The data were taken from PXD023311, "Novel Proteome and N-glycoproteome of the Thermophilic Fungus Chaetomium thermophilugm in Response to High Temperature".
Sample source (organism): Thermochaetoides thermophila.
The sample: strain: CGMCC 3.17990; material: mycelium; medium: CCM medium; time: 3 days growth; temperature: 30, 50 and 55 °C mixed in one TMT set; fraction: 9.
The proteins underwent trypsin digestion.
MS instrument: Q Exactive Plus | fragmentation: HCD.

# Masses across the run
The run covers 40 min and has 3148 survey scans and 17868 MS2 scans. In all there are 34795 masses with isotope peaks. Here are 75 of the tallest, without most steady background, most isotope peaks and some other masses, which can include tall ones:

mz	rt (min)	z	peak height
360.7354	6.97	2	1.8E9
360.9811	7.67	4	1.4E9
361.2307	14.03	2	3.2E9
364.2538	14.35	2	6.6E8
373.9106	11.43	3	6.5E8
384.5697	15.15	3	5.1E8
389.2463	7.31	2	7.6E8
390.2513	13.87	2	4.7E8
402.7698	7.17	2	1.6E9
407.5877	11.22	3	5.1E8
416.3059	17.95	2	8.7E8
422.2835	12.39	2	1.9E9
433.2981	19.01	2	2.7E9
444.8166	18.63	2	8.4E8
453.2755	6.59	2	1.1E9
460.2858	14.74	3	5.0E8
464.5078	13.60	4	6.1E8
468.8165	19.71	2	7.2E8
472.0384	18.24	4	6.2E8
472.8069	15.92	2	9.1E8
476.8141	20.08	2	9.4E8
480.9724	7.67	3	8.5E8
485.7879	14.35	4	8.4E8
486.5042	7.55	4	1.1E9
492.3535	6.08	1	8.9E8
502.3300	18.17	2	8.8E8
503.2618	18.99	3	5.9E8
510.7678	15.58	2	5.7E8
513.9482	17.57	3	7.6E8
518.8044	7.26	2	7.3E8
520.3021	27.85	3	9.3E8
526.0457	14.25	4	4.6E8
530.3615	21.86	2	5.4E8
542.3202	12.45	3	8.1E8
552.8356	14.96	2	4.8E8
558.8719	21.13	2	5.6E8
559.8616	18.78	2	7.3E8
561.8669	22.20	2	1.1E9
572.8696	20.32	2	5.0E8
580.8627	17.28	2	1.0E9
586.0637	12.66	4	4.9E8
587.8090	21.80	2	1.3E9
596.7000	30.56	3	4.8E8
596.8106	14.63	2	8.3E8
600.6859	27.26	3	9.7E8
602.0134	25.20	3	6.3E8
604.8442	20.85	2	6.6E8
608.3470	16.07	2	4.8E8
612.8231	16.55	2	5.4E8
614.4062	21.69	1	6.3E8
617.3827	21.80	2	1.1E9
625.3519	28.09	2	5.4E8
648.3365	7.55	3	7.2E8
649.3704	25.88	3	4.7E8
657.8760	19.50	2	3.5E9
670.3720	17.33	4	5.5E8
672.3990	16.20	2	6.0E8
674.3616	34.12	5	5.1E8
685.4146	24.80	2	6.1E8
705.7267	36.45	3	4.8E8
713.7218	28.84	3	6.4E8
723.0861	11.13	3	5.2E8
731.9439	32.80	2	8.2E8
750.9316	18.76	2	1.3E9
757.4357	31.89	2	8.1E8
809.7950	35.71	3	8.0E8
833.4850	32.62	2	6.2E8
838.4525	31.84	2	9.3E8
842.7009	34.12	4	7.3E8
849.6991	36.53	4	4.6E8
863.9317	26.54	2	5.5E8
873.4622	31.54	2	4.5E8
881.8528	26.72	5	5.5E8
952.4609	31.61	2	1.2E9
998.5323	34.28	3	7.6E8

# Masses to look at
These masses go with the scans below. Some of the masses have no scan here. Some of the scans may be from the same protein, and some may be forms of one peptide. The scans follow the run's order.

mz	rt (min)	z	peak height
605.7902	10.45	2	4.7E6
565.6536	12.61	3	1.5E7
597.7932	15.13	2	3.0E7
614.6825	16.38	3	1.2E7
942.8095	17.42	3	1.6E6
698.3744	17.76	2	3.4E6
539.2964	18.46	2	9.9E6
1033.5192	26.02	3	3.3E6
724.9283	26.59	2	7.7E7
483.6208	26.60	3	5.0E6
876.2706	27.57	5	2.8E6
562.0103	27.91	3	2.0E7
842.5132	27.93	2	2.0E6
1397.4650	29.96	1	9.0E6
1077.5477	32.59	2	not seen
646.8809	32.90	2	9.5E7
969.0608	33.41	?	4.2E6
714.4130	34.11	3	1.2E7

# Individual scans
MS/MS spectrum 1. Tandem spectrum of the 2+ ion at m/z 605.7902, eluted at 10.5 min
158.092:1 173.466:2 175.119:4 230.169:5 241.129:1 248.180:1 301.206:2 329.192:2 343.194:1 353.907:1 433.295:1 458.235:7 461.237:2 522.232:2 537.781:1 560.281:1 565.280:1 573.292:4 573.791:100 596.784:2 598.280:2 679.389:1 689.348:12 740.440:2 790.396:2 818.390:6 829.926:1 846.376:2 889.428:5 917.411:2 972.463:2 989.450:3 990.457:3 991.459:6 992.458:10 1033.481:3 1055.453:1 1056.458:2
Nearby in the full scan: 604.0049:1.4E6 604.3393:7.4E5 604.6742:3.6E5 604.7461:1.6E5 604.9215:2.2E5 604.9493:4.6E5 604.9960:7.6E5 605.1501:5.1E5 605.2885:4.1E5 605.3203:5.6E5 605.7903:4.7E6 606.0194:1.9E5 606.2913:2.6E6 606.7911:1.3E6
Sequence: [TMT6plex]-AC[Carbamidomethyl]IDEAM[Oxidation]R
Conf.: 0.99
Source protein: Uncharacterized protein (CTHT_0020030, G0S382, Chaetomium thermophilum)
Assigned peaks:
ion	m/z
y1-NH3	158.092
y1	175.119
cleaved tag	230.169
b1	301.206
y3-CH4SO	329.192
y4-CH4SO	458.235
b2	461.237
y4	522.232
p-CH4SO++	573.791
p-H2O++	596.784
b4	689.348
a5	790.396
b5	818.390
y7-CH4SO	846.376
b6	889.428
b7-CH4SO	972.463

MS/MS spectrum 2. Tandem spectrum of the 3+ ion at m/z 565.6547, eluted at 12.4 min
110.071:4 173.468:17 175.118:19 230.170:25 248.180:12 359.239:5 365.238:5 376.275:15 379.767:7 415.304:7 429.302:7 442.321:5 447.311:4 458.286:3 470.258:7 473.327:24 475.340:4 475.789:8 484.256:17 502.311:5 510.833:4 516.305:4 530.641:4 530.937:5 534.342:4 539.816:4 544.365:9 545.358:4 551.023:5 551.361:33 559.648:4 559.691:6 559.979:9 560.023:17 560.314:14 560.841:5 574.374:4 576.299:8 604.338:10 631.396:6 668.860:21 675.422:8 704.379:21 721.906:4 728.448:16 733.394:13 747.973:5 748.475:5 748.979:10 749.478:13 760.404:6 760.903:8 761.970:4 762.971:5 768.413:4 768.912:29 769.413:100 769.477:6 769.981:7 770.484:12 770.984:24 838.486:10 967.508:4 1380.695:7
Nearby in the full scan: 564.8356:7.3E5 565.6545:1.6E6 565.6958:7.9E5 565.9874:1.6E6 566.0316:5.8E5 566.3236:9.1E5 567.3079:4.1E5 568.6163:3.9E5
Sequence: [TMT6plex]-YK[TMT6plex]AEQEEALR
Conf.: 0.99
Source protein: SWI5-dependent HO expression protein 3 (CTHT_0073240, G0SHS9, Chaetomium thermophilum)
Assigned peaks:
ion	m/z
y1	175.118
cleaved tag	230.170
y3	359.239
a1	365.238
b4++	475.789
b5++	539.816
p-H2O+++	559.648
p-NH3+++	559.979
p-NH3+++ M+1	560.314
b6++	604.338
b7++	668.860
b8++	704.379

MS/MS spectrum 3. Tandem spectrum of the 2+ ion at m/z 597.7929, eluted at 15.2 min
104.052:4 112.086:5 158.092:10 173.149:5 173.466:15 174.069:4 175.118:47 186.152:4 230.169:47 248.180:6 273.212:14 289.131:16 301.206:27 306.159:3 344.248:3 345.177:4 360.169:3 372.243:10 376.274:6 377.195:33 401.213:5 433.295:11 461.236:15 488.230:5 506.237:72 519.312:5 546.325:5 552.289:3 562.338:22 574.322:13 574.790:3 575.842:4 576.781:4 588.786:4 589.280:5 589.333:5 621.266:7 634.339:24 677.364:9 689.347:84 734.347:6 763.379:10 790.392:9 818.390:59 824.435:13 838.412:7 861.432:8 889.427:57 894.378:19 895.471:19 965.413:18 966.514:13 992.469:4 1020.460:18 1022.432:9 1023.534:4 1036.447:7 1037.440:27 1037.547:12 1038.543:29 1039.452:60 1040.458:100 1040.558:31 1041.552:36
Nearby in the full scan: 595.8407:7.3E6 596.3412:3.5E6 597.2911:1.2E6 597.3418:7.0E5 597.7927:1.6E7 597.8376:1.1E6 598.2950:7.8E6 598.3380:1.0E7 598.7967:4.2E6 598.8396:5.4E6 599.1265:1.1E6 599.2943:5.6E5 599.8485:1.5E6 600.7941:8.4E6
Against scan 1, this peptide measures about 15.99 Da lighter. The peaks in common include scan 1's b1, b2, b4, b5, b6 and y1. Moved by the same mass: that scan's y4 to 506.237.
Sequence: [TMT6plex]-AC[Carbamidomethyl]IDEAMR
Conf.: 0.99
Source protein: Uncharacterized protein (CTHT_0020030, G0S382, Chaetomium thermophilum)
Assigned peaks:
ion	m/z
Imm-M	104.052
Imm-R-NH3	112.086
y1-NH3	158.092
y1	175.118
cleaved tag	230.169
a1	273.212
y2-NH3	289.131
b1	301.206
y2	306.159
y3-NH3	360.169
y3	377.195
b2	461.236
y4-H2O	488.230
y4	506.237
a3	546.325
b3	574.322
p-H2O++	588.786
p-NH3++	589.280
y5	621.266
b4	689.347
y6	734.347
a5	790.392
b5	818.390
a6	861.432
b6	889.427
y7	894.378
a7	992.469
b7	1020.460
Probably co-isolated: [TMT6plex]-AAFDEGK[TMT6plex], 2+, precursor 598.34. Ions: b2 372.243, y1 376.274, y2 433.295, b3 519.312, y3 562.338, b4 634.339, y4 677.364, b5 763.379, y5 824.435, y6 895.471

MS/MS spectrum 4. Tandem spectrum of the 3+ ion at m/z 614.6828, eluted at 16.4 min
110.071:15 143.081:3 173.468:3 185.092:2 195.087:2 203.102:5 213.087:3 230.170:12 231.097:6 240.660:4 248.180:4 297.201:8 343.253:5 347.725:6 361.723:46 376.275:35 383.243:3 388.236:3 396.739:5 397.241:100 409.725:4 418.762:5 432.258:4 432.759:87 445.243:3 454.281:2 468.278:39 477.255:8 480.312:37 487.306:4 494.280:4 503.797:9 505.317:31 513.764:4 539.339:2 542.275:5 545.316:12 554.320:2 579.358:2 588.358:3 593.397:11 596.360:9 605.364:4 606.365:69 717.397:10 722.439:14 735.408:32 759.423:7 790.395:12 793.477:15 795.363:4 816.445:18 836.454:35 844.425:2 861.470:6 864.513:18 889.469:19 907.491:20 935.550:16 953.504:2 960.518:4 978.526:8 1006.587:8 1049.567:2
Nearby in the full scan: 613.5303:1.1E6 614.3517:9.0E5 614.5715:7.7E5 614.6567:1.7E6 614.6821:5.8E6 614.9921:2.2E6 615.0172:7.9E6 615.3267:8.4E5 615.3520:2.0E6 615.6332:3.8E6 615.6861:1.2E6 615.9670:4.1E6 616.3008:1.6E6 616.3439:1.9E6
Sequence: [TMT6plex]-IHIEAAAATETEK[TMT6plex]
Conf.: 0.99
Source protein: Altered inheritance of mitochondria protein 24, mitochondrial (CTHT_0050020, G0SBE8, Chaetomium thermophilum)
Assigned peaks:
ion	m/z
Imm-H	110.071
internal AA	143.081
internal TE-CO	203.102
internal TE-H2O	213.087
cleaved tag	230.170
internal TE	231.097
b2++	240.660
b3++	297.201
b1	343.253
b4++	361.723
y1	376.275
b5-H2O++	388.236
b5++	397.241
y5-H2O++	409.725
b6++	432.759
y6-H2O++	445.243
b7++	468.278
b2	480.312
y2-H2O	487.306
b8++	503.797
y2	505.317
b9-H2O++	545.316
b9++	554.320
y3-H2O	588.358
b3	593.397
y3	606.365
y4-H2O	717.397
b4	722.439
y4	735.408
b5	793.477
y5	836.454
b6	864.513
y6	907.491
b7	935.550
y7-H2O	960.518
y7	978.526
b8	1006.587
y8	1049.567

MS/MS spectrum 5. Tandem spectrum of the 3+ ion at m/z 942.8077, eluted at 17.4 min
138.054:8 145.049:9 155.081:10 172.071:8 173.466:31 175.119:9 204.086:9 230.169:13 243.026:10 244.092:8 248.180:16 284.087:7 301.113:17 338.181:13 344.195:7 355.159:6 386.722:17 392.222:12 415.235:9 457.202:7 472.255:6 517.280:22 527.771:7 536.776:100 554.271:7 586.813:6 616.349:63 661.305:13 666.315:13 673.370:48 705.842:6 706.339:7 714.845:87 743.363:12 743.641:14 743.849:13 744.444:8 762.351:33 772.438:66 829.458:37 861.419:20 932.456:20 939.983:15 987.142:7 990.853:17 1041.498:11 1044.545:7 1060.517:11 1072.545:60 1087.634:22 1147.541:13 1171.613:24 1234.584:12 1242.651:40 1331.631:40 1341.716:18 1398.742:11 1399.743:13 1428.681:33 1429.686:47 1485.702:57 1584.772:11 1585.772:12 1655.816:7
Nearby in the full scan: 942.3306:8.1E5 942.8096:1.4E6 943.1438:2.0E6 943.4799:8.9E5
Sequence: [TMT6plex]-DTAVGVGNEVAVGPPSSQAVTGHEYR
Conf.: 0.99
Source protein: Thymidylate kinase (CTHT_0050470, G0SD19, Chaetomium thermophilum)
Assigned peaks:
ion	m/z
internal GP	155.081
internal GN	172.071
y1	175.119
cleaved tag	230.169
internal NE	244.092
internal GNE	301.113
y2	338.181
b3	517.280
b4	616.349
y5	661.305
y12++	666.315
b5	673.370
y13-H2O++	705.842
y13-H2O++ M+1	706.339
y13++	714.845
y14++	743.363
a6	744.444
y6	762.351
b6	772.438
b7	829.458
y7	861.419
y8	932.456
a9	1044.545
y9	1060.517
b9	1072.545
y10	1147.541
b10	1171.613
y11	1234.584
b11	1242.651
y12	1331.631
b12	1341.716
b13	1398.742
b13 M+1	1399.743
y13	1428.681
y13 M+1	1429.686
y14	1485.702
y15	1584.772
y15 M+1	1585.772
y16	1655.816

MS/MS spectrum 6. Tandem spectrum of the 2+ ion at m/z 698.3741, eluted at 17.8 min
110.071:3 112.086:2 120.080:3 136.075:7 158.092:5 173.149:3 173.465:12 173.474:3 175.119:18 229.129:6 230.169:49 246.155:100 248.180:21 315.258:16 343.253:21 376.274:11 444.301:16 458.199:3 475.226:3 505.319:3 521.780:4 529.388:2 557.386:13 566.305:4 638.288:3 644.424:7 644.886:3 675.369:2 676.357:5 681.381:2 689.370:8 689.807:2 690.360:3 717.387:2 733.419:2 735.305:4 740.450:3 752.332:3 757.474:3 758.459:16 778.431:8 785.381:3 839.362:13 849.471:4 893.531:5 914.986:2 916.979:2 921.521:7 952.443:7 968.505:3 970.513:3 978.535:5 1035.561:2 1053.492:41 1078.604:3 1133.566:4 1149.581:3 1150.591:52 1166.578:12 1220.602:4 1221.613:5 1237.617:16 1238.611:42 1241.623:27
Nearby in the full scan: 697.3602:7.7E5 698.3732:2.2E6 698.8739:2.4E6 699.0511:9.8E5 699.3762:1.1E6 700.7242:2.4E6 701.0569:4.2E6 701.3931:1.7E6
Sequence: [TMT6plex]-ITISNYGGDAR
Conf.: 0.99
Source protein: BRCT domain-containing protein (CTHT_0043720, G0S8X0, Chaetomium thermophilum)
Assigned peaks:
ion	m/z
Imm-R-NH3	112.086
Imm-Y	136.075
y1-NH3	158.092
y1	175.119
y2-NH3	229.129
cleaved tag	230.169
y2	246.155
a1	315.258
b1	343.253
b2	444.301
y5-NH3	458.199
y5	475.226
a3	529.388
b3	557.386
y6	638.288
p-H2O++	689.370
y7-NH3	735.305
b5-H2O	740.450
y7	752.332
b5	758.459
y8	839.362
a6	893.531
b6	921.521
y9	952.443
b7	978.535
b8	1035.561
y10	1053.492
b9-NH3	1133.566
b9	1150.591

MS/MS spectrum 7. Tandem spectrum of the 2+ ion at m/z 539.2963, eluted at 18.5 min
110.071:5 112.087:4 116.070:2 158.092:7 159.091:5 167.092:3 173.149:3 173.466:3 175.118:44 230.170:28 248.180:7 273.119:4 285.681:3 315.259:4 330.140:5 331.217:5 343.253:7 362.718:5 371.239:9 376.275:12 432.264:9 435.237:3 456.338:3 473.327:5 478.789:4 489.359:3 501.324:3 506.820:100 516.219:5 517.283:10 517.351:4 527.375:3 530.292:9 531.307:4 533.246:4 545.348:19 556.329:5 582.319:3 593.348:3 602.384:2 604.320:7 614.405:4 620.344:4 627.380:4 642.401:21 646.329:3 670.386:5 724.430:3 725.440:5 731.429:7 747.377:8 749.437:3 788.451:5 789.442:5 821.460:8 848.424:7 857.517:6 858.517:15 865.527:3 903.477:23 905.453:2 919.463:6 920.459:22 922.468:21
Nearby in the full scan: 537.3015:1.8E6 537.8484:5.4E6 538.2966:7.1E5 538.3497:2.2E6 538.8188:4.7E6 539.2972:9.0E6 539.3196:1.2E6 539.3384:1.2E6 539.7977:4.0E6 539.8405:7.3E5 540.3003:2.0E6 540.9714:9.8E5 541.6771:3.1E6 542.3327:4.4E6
Sequence: [TMT6plex]-TTIWGDR
Conf.: 0.99
Source protein: Altered inheritance of mitochondria protein 24, mitochondrial (CTHT_0050020, G0SBE8, Chaetomium thermophilum)
Assigned peaks:
ion	m/z
Imm-R-NH3	112.087
y1-NH3	158.092
Imm-W	159.091
y1	175.118
cleaved tag	230.170
y2-NH3	273.119
y3-NH3	330.140
b1	331.217
b2	432.264
y4-NH3	516.219
a3	517.351
p-H2O++	530.292
y4	533.246
b3	545.348
y5	646.329
b4	731.429
y6	747.377
b5	788.451
b6	903.477
Probably co-isolated: [TMT6plex]-IIADM[Oxidation]IR, 2+, precursor 538.82. Ions: y3 435.237, b2 456.338, b3 527.375, b4 642.401, b5 789.442

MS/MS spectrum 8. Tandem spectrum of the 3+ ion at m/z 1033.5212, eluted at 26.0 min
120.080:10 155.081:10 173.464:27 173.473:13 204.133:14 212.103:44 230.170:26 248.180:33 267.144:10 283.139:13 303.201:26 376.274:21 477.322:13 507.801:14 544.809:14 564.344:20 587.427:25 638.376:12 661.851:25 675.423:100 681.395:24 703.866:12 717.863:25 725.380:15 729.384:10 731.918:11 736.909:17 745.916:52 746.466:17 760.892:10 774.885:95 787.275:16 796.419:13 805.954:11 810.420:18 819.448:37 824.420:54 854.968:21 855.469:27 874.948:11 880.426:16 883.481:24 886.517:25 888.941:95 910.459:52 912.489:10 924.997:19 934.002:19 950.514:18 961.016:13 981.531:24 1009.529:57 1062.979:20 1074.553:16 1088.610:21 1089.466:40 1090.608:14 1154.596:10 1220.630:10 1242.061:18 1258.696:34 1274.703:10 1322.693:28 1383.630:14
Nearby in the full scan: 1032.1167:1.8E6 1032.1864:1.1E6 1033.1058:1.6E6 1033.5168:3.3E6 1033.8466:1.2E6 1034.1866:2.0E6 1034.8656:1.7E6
Sequence: [TMT6plex]-K[TMT6plex]EWGEWC[Carbamidomethyl]NVEPAGFGM[Oxidation]APTTK[TMT6plex]
Conf.: 0.99
Source protein: Glucanase (CTHT_0042000, G0SAE6, Chaetomium thermophilum)
Assigned peaks:
ion	m/z
Imm-F	120.080
cleaved tag	230.170
y1	376.274
y2	477.322
b5++	544.809
b1	587.427
y11++	661.851
y4	675.423
b7++	717.863
y5	746.466
b8++	774.885
b9++	824.420
b10-NH3++	880.426
y7-CH4SO	886.517
b10++	888.941
y7	950.514
b5	1088.610
y9-CH4SO	1090.608
y9	1154.596
y11-CH4SO	1258.696
y11	1322.693

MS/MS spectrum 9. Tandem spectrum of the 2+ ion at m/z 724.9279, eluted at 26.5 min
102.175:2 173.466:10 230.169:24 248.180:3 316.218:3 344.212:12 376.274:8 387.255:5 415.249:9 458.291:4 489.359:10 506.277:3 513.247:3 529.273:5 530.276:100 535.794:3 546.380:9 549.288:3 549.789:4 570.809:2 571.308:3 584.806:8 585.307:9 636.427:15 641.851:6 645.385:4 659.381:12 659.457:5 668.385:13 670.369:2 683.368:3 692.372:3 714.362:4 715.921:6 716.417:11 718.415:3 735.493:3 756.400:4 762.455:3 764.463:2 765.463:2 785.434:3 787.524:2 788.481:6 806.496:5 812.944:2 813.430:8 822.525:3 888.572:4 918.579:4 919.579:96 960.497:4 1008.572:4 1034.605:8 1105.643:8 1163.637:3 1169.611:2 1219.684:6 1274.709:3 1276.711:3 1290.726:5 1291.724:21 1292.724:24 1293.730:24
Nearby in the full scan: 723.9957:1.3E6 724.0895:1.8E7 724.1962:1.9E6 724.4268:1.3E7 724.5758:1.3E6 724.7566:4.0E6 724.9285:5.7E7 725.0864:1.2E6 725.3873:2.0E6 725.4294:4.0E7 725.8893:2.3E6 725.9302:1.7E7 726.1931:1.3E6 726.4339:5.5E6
Sequence: [TMT6plex]-NADPSVFK[TMT6plex]L
Conf.: 0.99
Source protein: Glucanase (CTHT_0042000, G0SAE6, Chaetomium thermophilum)
Assigned peaks:
ion	m/z
cleaved tag	230.169
a1	316.218
b1	344.212
a2	387.255
b2	415.249
y2	489.359
b3-NH3	513.247
b3	530.276
y3	636.427
b8++	659.381
b5	714.362
p-H2O++	715.921
p-NH3++	716.417
y4	735.493
a6	785.434
internal PSVFK[TMT6plex]	788.481
b6	813.430
y5	822.525
y6	919.579
b7	960.497
y7	1034.605
y8	1105.643

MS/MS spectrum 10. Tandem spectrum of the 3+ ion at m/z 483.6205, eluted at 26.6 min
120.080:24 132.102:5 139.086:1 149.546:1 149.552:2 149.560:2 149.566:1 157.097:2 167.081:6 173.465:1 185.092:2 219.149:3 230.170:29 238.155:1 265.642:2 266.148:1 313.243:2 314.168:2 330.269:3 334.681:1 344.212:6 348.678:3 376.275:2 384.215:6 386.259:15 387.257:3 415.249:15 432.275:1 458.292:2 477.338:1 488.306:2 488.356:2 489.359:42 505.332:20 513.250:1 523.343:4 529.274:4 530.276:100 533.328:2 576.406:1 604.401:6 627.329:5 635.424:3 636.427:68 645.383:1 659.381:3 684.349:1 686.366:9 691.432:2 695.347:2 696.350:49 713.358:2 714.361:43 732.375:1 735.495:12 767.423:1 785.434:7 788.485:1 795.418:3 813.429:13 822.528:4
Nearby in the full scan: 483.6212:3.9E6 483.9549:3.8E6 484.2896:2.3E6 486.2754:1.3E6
The same neutral mass as scan 9, at another charge and at about the same time. The peaks in common include that scan's b3, b5, b6, b8++, y2, y3, y4 and y5.
Sequence: [TMT6plex]-NADPSVFK[TMT6plex]L
Conf.: 0.99
Source protein: Glucanase (CTHT_0042000, G0SAE6, Chaetomium thermophilum)
Assigned peaks:
ion	m/z
Imm-F	120.080
y1	132.102
internal PS-CO	157.097
internal PS-H2O	167.081
internal PS	185.092
cleaved tag	230.170
b1	344.212
a2	387.257
b2	415.249
internal FK[TMT6plex]-CO	477.338
y2	489.359
internal FK[TMT6plex]	505.332
b3-NH3	513.250
b3	530.276
internal VFK[TMT6plex]	604.401
b4	627.329
y3	636.427
b8++	659.381
a5	686.366
internal SVFK[TMT6plex]	691.432
b5-H2O	696.350
b5	714.361
y4	735.495
a6	785.434
internal PSVFK[TMT6plex]	788.485
b6-H2O	795.418
b6	813.429
y5	822.528

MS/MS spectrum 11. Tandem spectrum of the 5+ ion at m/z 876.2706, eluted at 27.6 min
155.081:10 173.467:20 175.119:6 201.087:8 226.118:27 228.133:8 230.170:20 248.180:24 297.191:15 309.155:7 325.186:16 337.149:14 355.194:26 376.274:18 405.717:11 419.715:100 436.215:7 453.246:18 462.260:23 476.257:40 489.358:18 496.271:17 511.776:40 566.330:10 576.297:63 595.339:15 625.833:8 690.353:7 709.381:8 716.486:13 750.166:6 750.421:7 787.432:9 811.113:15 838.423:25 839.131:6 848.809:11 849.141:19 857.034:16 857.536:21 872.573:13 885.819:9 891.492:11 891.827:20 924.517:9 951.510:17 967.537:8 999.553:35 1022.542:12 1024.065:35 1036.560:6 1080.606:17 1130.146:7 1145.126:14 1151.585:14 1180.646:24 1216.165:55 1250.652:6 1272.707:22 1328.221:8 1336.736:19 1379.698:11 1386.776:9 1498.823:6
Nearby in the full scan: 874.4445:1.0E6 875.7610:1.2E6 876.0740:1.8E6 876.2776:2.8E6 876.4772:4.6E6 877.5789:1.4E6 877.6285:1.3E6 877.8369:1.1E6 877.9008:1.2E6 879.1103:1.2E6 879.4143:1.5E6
Sequence: [TMT6plex]-EHVNEIAEVEPGAVQIAAELPVK[TMT6plex]ESEEK[TMT6plex]QEMVR via the M+2 peak
Conf.: 0.95
Source protein: Altered inheritance of mitochondria protein 24, mitochondrial (CTHT_0050020, G0SBE8, Chaetomium thermophilum)
Assigned peaks:
ion	m/z
internal PG	155.081
y1	175.119
internal AE	201.087
internal PGA	226.118
internal VQ	228.133
cleaved tag	230.170
internal PGAV	325.186
b4++	355.194
b5++	419.715
internal PGAVQ	453.246
b6++	476.257
b2	496.271
b7++	511.776
internal PGAVQI	566.330
b8++	576.297
b3	595.339
b9++	625.833
b10++	690.353
b4	709.381
y16+++	787.432
y17+++	811.113
b5	838.423
y18+++	848.809
y18+++ M+1	849.141
y19+++	891.492
y19+++ M+1	891.827
y20+++	924.517
b6	951.510
y23+++	999.553
b7	1022.542
y13++	1024.065
y14++	1080.606
y15++	1145.126
b8	1151.585
y16++	1180.646
y17++	1216.165
b9	1250.652
y18++	1272.707
y19-NH3++	1328.221
y19++	1336.736
b10	1379.698
y23++	1498.823

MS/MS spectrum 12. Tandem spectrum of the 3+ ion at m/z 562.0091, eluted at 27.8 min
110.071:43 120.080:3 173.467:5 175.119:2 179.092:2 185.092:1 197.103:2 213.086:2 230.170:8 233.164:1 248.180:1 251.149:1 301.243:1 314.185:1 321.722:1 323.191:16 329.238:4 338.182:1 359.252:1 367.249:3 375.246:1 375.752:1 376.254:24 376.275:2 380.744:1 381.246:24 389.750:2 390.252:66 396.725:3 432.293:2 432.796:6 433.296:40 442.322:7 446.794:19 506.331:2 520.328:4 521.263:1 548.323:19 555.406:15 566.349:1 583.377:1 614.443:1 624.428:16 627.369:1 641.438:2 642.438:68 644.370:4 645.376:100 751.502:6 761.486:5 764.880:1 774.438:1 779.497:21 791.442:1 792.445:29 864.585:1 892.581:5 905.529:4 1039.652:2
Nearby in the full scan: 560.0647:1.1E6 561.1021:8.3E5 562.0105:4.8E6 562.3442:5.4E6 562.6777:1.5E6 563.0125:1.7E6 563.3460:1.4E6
Sequence: [TMT6plex]-VLISHLFPDGK[TMT6plex]
Conf.: 0.99
Source protein: Methionine aminopeptidase 2 (CTHT_0063100, G0SEA9, Chaetomium thermophilum)
Assigned peaks:
ion	m/z
Imm-H	110.071
Imm-F	120.080
internal PD-CO	185.092
internal PD	213.086
cleaved tag	230.170
internal HL	251.149
a1	301.243
y4-H2O++	314.185
y4++	323.191
b1	329.238
internal ISH	338.182
y1-NH3	359.252
y1	376.275
b5-H2O++	381.246
b5++	390.252
y5++	396.725
y2	433.296
b2	442.322
b6++	446.794
b7++	520.328
y3	548.323
b3	555.406
a4	614.443
b4-H2O	624.428
y4-H2O	627.369
b4	642.438
y4	645.376
a5	751.502
b5-H2O	761.486
y5-H2O	774.438
b5	779.497
y5	792.445
a6	864.585
b6	892.581
y6	905.529
b7	1039.652

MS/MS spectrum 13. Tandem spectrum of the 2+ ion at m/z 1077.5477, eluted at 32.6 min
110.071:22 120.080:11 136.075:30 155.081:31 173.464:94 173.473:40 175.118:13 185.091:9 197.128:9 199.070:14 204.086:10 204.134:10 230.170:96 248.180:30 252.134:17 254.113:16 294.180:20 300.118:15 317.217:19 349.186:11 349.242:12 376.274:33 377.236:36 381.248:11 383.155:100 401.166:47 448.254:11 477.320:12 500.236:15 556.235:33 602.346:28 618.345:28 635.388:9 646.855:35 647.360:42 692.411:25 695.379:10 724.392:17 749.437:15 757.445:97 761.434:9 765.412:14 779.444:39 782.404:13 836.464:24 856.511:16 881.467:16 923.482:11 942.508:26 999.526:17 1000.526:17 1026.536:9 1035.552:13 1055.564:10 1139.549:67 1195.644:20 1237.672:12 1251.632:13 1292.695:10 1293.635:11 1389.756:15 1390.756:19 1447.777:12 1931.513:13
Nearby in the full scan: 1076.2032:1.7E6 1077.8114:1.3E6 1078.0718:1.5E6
Sequence: none found

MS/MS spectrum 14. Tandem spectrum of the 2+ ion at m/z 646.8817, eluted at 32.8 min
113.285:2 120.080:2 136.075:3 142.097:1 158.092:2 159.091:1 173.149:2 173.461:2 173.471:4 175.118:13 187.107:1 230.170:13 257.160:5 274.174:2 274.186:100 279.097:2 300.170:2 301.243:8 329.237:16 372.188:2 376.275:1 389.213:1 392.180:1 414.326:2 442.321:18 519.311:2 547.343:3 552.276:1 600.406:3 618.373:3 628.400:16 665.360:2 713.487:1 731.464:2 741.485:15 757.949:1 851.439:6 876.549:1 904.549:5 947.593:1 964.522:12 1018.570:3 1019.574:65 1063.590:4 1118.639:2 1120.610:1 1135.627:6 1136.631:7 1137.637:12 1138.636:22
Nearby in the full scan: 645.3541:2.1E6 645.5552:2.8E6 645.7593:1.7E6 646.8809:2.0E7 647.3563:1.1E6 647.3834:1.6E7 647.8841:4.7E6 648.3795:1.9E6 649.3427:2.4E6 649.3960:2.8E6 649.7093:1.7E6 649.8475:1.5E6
Sequence: [TMT6plex]-VLWLYDVR
Conf.: 0.99
Source protein: Uncharacterized protein (CTHT_0020030, G0S382, Chaetomium thermophilum)
Assigned peaks:
ion	m/z
Imm-Y	136.075
y1-NH3	158.092
Imm-W	159.091
y1	175.118
cleaved tag	230.170
y2-NH3	257.160
y2	274.186
internal YD	279.097
internal LW	300.170
a1	301.243
b1	329.237
y3-NH3	372.188
y3	389.213
internal LYD	392.180
a2	414.326
b2	442.321
y4	552.276
a3	600.406
b3	628.400
y5	665.360
a4	713.487
b4	741.485
y6	851.439
a5	876.549
b5	904.549
y7	964.522
b6	1019.574
b7	1118.639

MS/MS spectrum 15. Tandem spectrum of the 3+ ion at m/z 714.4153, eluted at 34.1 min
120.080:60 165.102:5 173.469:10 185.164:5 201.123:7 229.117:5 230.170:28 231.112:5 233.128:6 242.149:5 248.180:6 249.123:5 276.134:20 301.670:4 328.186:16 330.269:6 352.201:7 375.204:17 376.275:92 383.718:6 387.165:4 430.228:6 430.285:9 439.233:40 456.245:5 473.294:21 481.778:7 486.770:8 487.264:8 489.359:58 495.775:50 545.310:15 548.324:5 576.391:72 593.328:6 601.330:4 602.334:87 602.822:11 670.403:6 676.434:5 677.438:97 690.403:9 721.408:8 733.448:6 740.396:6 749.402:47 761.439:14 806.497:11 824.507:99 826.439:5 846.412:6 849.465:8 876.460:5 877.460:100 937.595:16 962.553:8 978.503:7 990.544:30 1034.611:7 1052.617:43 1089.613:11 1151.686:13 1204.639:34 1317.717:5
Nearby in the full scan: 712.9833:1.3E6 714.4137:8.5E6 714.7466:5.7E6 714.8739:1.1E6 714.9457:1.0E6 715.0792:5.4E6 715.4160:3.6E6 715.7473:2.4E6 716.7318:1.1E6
Sequence: K[TMT6plex]DEFQLVDIFTSLK[TMT6plex]
Conf.: 0.60
Could also be: [TMT6plex]-KDEFQLVDIFTSLK[TMT6plex], 0.40
Source protein: Uncharacterized protein (CTHT_0020030, G0S382, Chaetomium thermophilum)
Assigned peaks (top candidate):
ion	m/z
Imm-F	120.080
internal SL	201.123
internal DI	229.117
cleaved tag	230.170
internal FT-H2O	231.112
internal QL	242.149
internal FT	249.123
internal FQ	276.134
b3++	301.670
internal LVD	328.186
a1	330.269
b4++	375.204
y1	376.275
b5-H2O++	430.228
b5++	439.233
internal QLVD	456.245
b2	473.294
b6-H2O++	486.770
b6-NH3++	487.264
y2	489.359
b6++	495.775
b7++	545.310
y3	576.391
b3	602.334
b8++	602.822
y4	677.438
a4	721.408
b4	749.402
y11-H2O++	761.439
y5-H2O	806.497
y5	824.507
a5	849.465
b5	877.460
y6	937.595
a6	962.553
b6	990.544
y7-H2O	1034.611
y7	1052.617
b7	1089.613
y8	1151.686
b8	1204.639
b9	1317.717

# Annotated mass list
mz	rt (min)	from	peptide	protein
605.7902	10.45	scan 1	[TMT6plex]-AC[Carbamidomethyl]IDEAM[Oxidation]R	Uncharacterized protein (G0S382)
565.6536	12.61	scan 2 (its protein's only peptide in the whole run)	[TMT6plex]-YK[TMT6plex]AEQEEALR	SWI5-dependent HO expression protein 3 (G0SHS9) (rests on one peptide)
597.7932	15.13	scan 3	[TMT6plex]-AC[Carbamidomethyl]IDEAMR	Uncharacterized protein (G0S382)
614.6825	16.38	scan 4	[TMT6plex]-IHIEAAAATETEK[TMT6plex]	Altered inheritance of mitochondria protein 24, mitochondrial (G0SBE8)
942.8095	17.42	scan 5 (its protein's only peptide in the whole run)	[TMT6plex]-DTAVGVGNEVAVGPPSSQAVTGHEYR	Thymidylate kinase (G0SD19) (rests on one peptide)
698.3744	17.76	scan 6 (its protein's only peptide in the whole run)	[TMT6plex]-ITISNYGGDAR	BRCT domain-containing protein (G0S8X0) (rests on one peptide)
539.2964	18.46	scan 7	[TMT6plex]-TTIWGDR	Altered inheritance of mitochondria protein 24, mitochondrial (G0SBE8)
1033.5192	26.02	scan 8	[TMT6plex]-K[TMT6plex]EWGEWC[Carbamidomethyl]NVEPAGFGM[Oxidation]APTTK[TMT6plex]	Glucanase (G0SAE6)
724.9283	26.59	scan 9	[TMT6plex]-NADPSVFK[TMT6plex]L	Glucanase (G0SAE6)
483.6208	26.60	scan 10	[TMT6plex]-NADPSVFK[TMT6plex]L	Glucanase (G0SAE6)
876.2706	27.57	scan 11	[TMT6plex]-EHVNEIAEVEPGAVQIAAELPVK[TMT6plex]ESEEK[TMT6plex]QEMVR via the M+2 peak	Altered inheritance of mitochondria protein 24, mitochondrial (G0SBE8)
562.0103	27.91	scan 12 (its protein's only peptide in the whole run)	[TMT6plex]-VLISHLFPDGK[TMT6plex]	Methionine aminopeptidase 2 (G0SEA9) (rests on one peptide)
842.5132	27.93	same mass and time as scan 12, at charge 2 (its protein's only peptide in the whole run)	[TMT6plex]-VLISHLFPDGK[TMT6plex]	Methionine aminopeptidase 2 (G0SEA9) (rests on one peptide)
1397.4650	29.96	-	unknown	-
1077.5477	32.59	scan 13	unknown	-
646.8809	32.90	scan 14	[TMT6plex]-VLWLYDVR	Uncharacterized protein (G0S382)
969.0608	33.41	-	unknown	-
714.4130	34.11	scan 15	K[TMT6plex]DEFQLVDIFTSLK[TMT6plex] (site uncertain)	Uncharacterized protein (G0S382)

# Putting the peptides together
- Scans 1, 3, 14 and 15: 3 peptides of Uncharacterized protein (CTHT_0020030, G0S382, Chaetomium thermophilum). These scans cover residues 359-366, 474-481 and 504-517 of its 531 residues.
- Scans 4, 7 and 11: 3 peptides of Altered inheritance of mitochondria protein 24, mitochondrial (CTHT_0050020, G0SBE8, Chaetomium thermophilum). These scans cover residues 43-55, 283-289 and 316-348 of its 373 residues.
- Scans 8, 9 and 10: 2 peptides of Glucanase (CTHT_0042000, G0SAE6, Chaetomium thermophilum). These scans cover residues 311-331 and 375-383 of its 384 residues.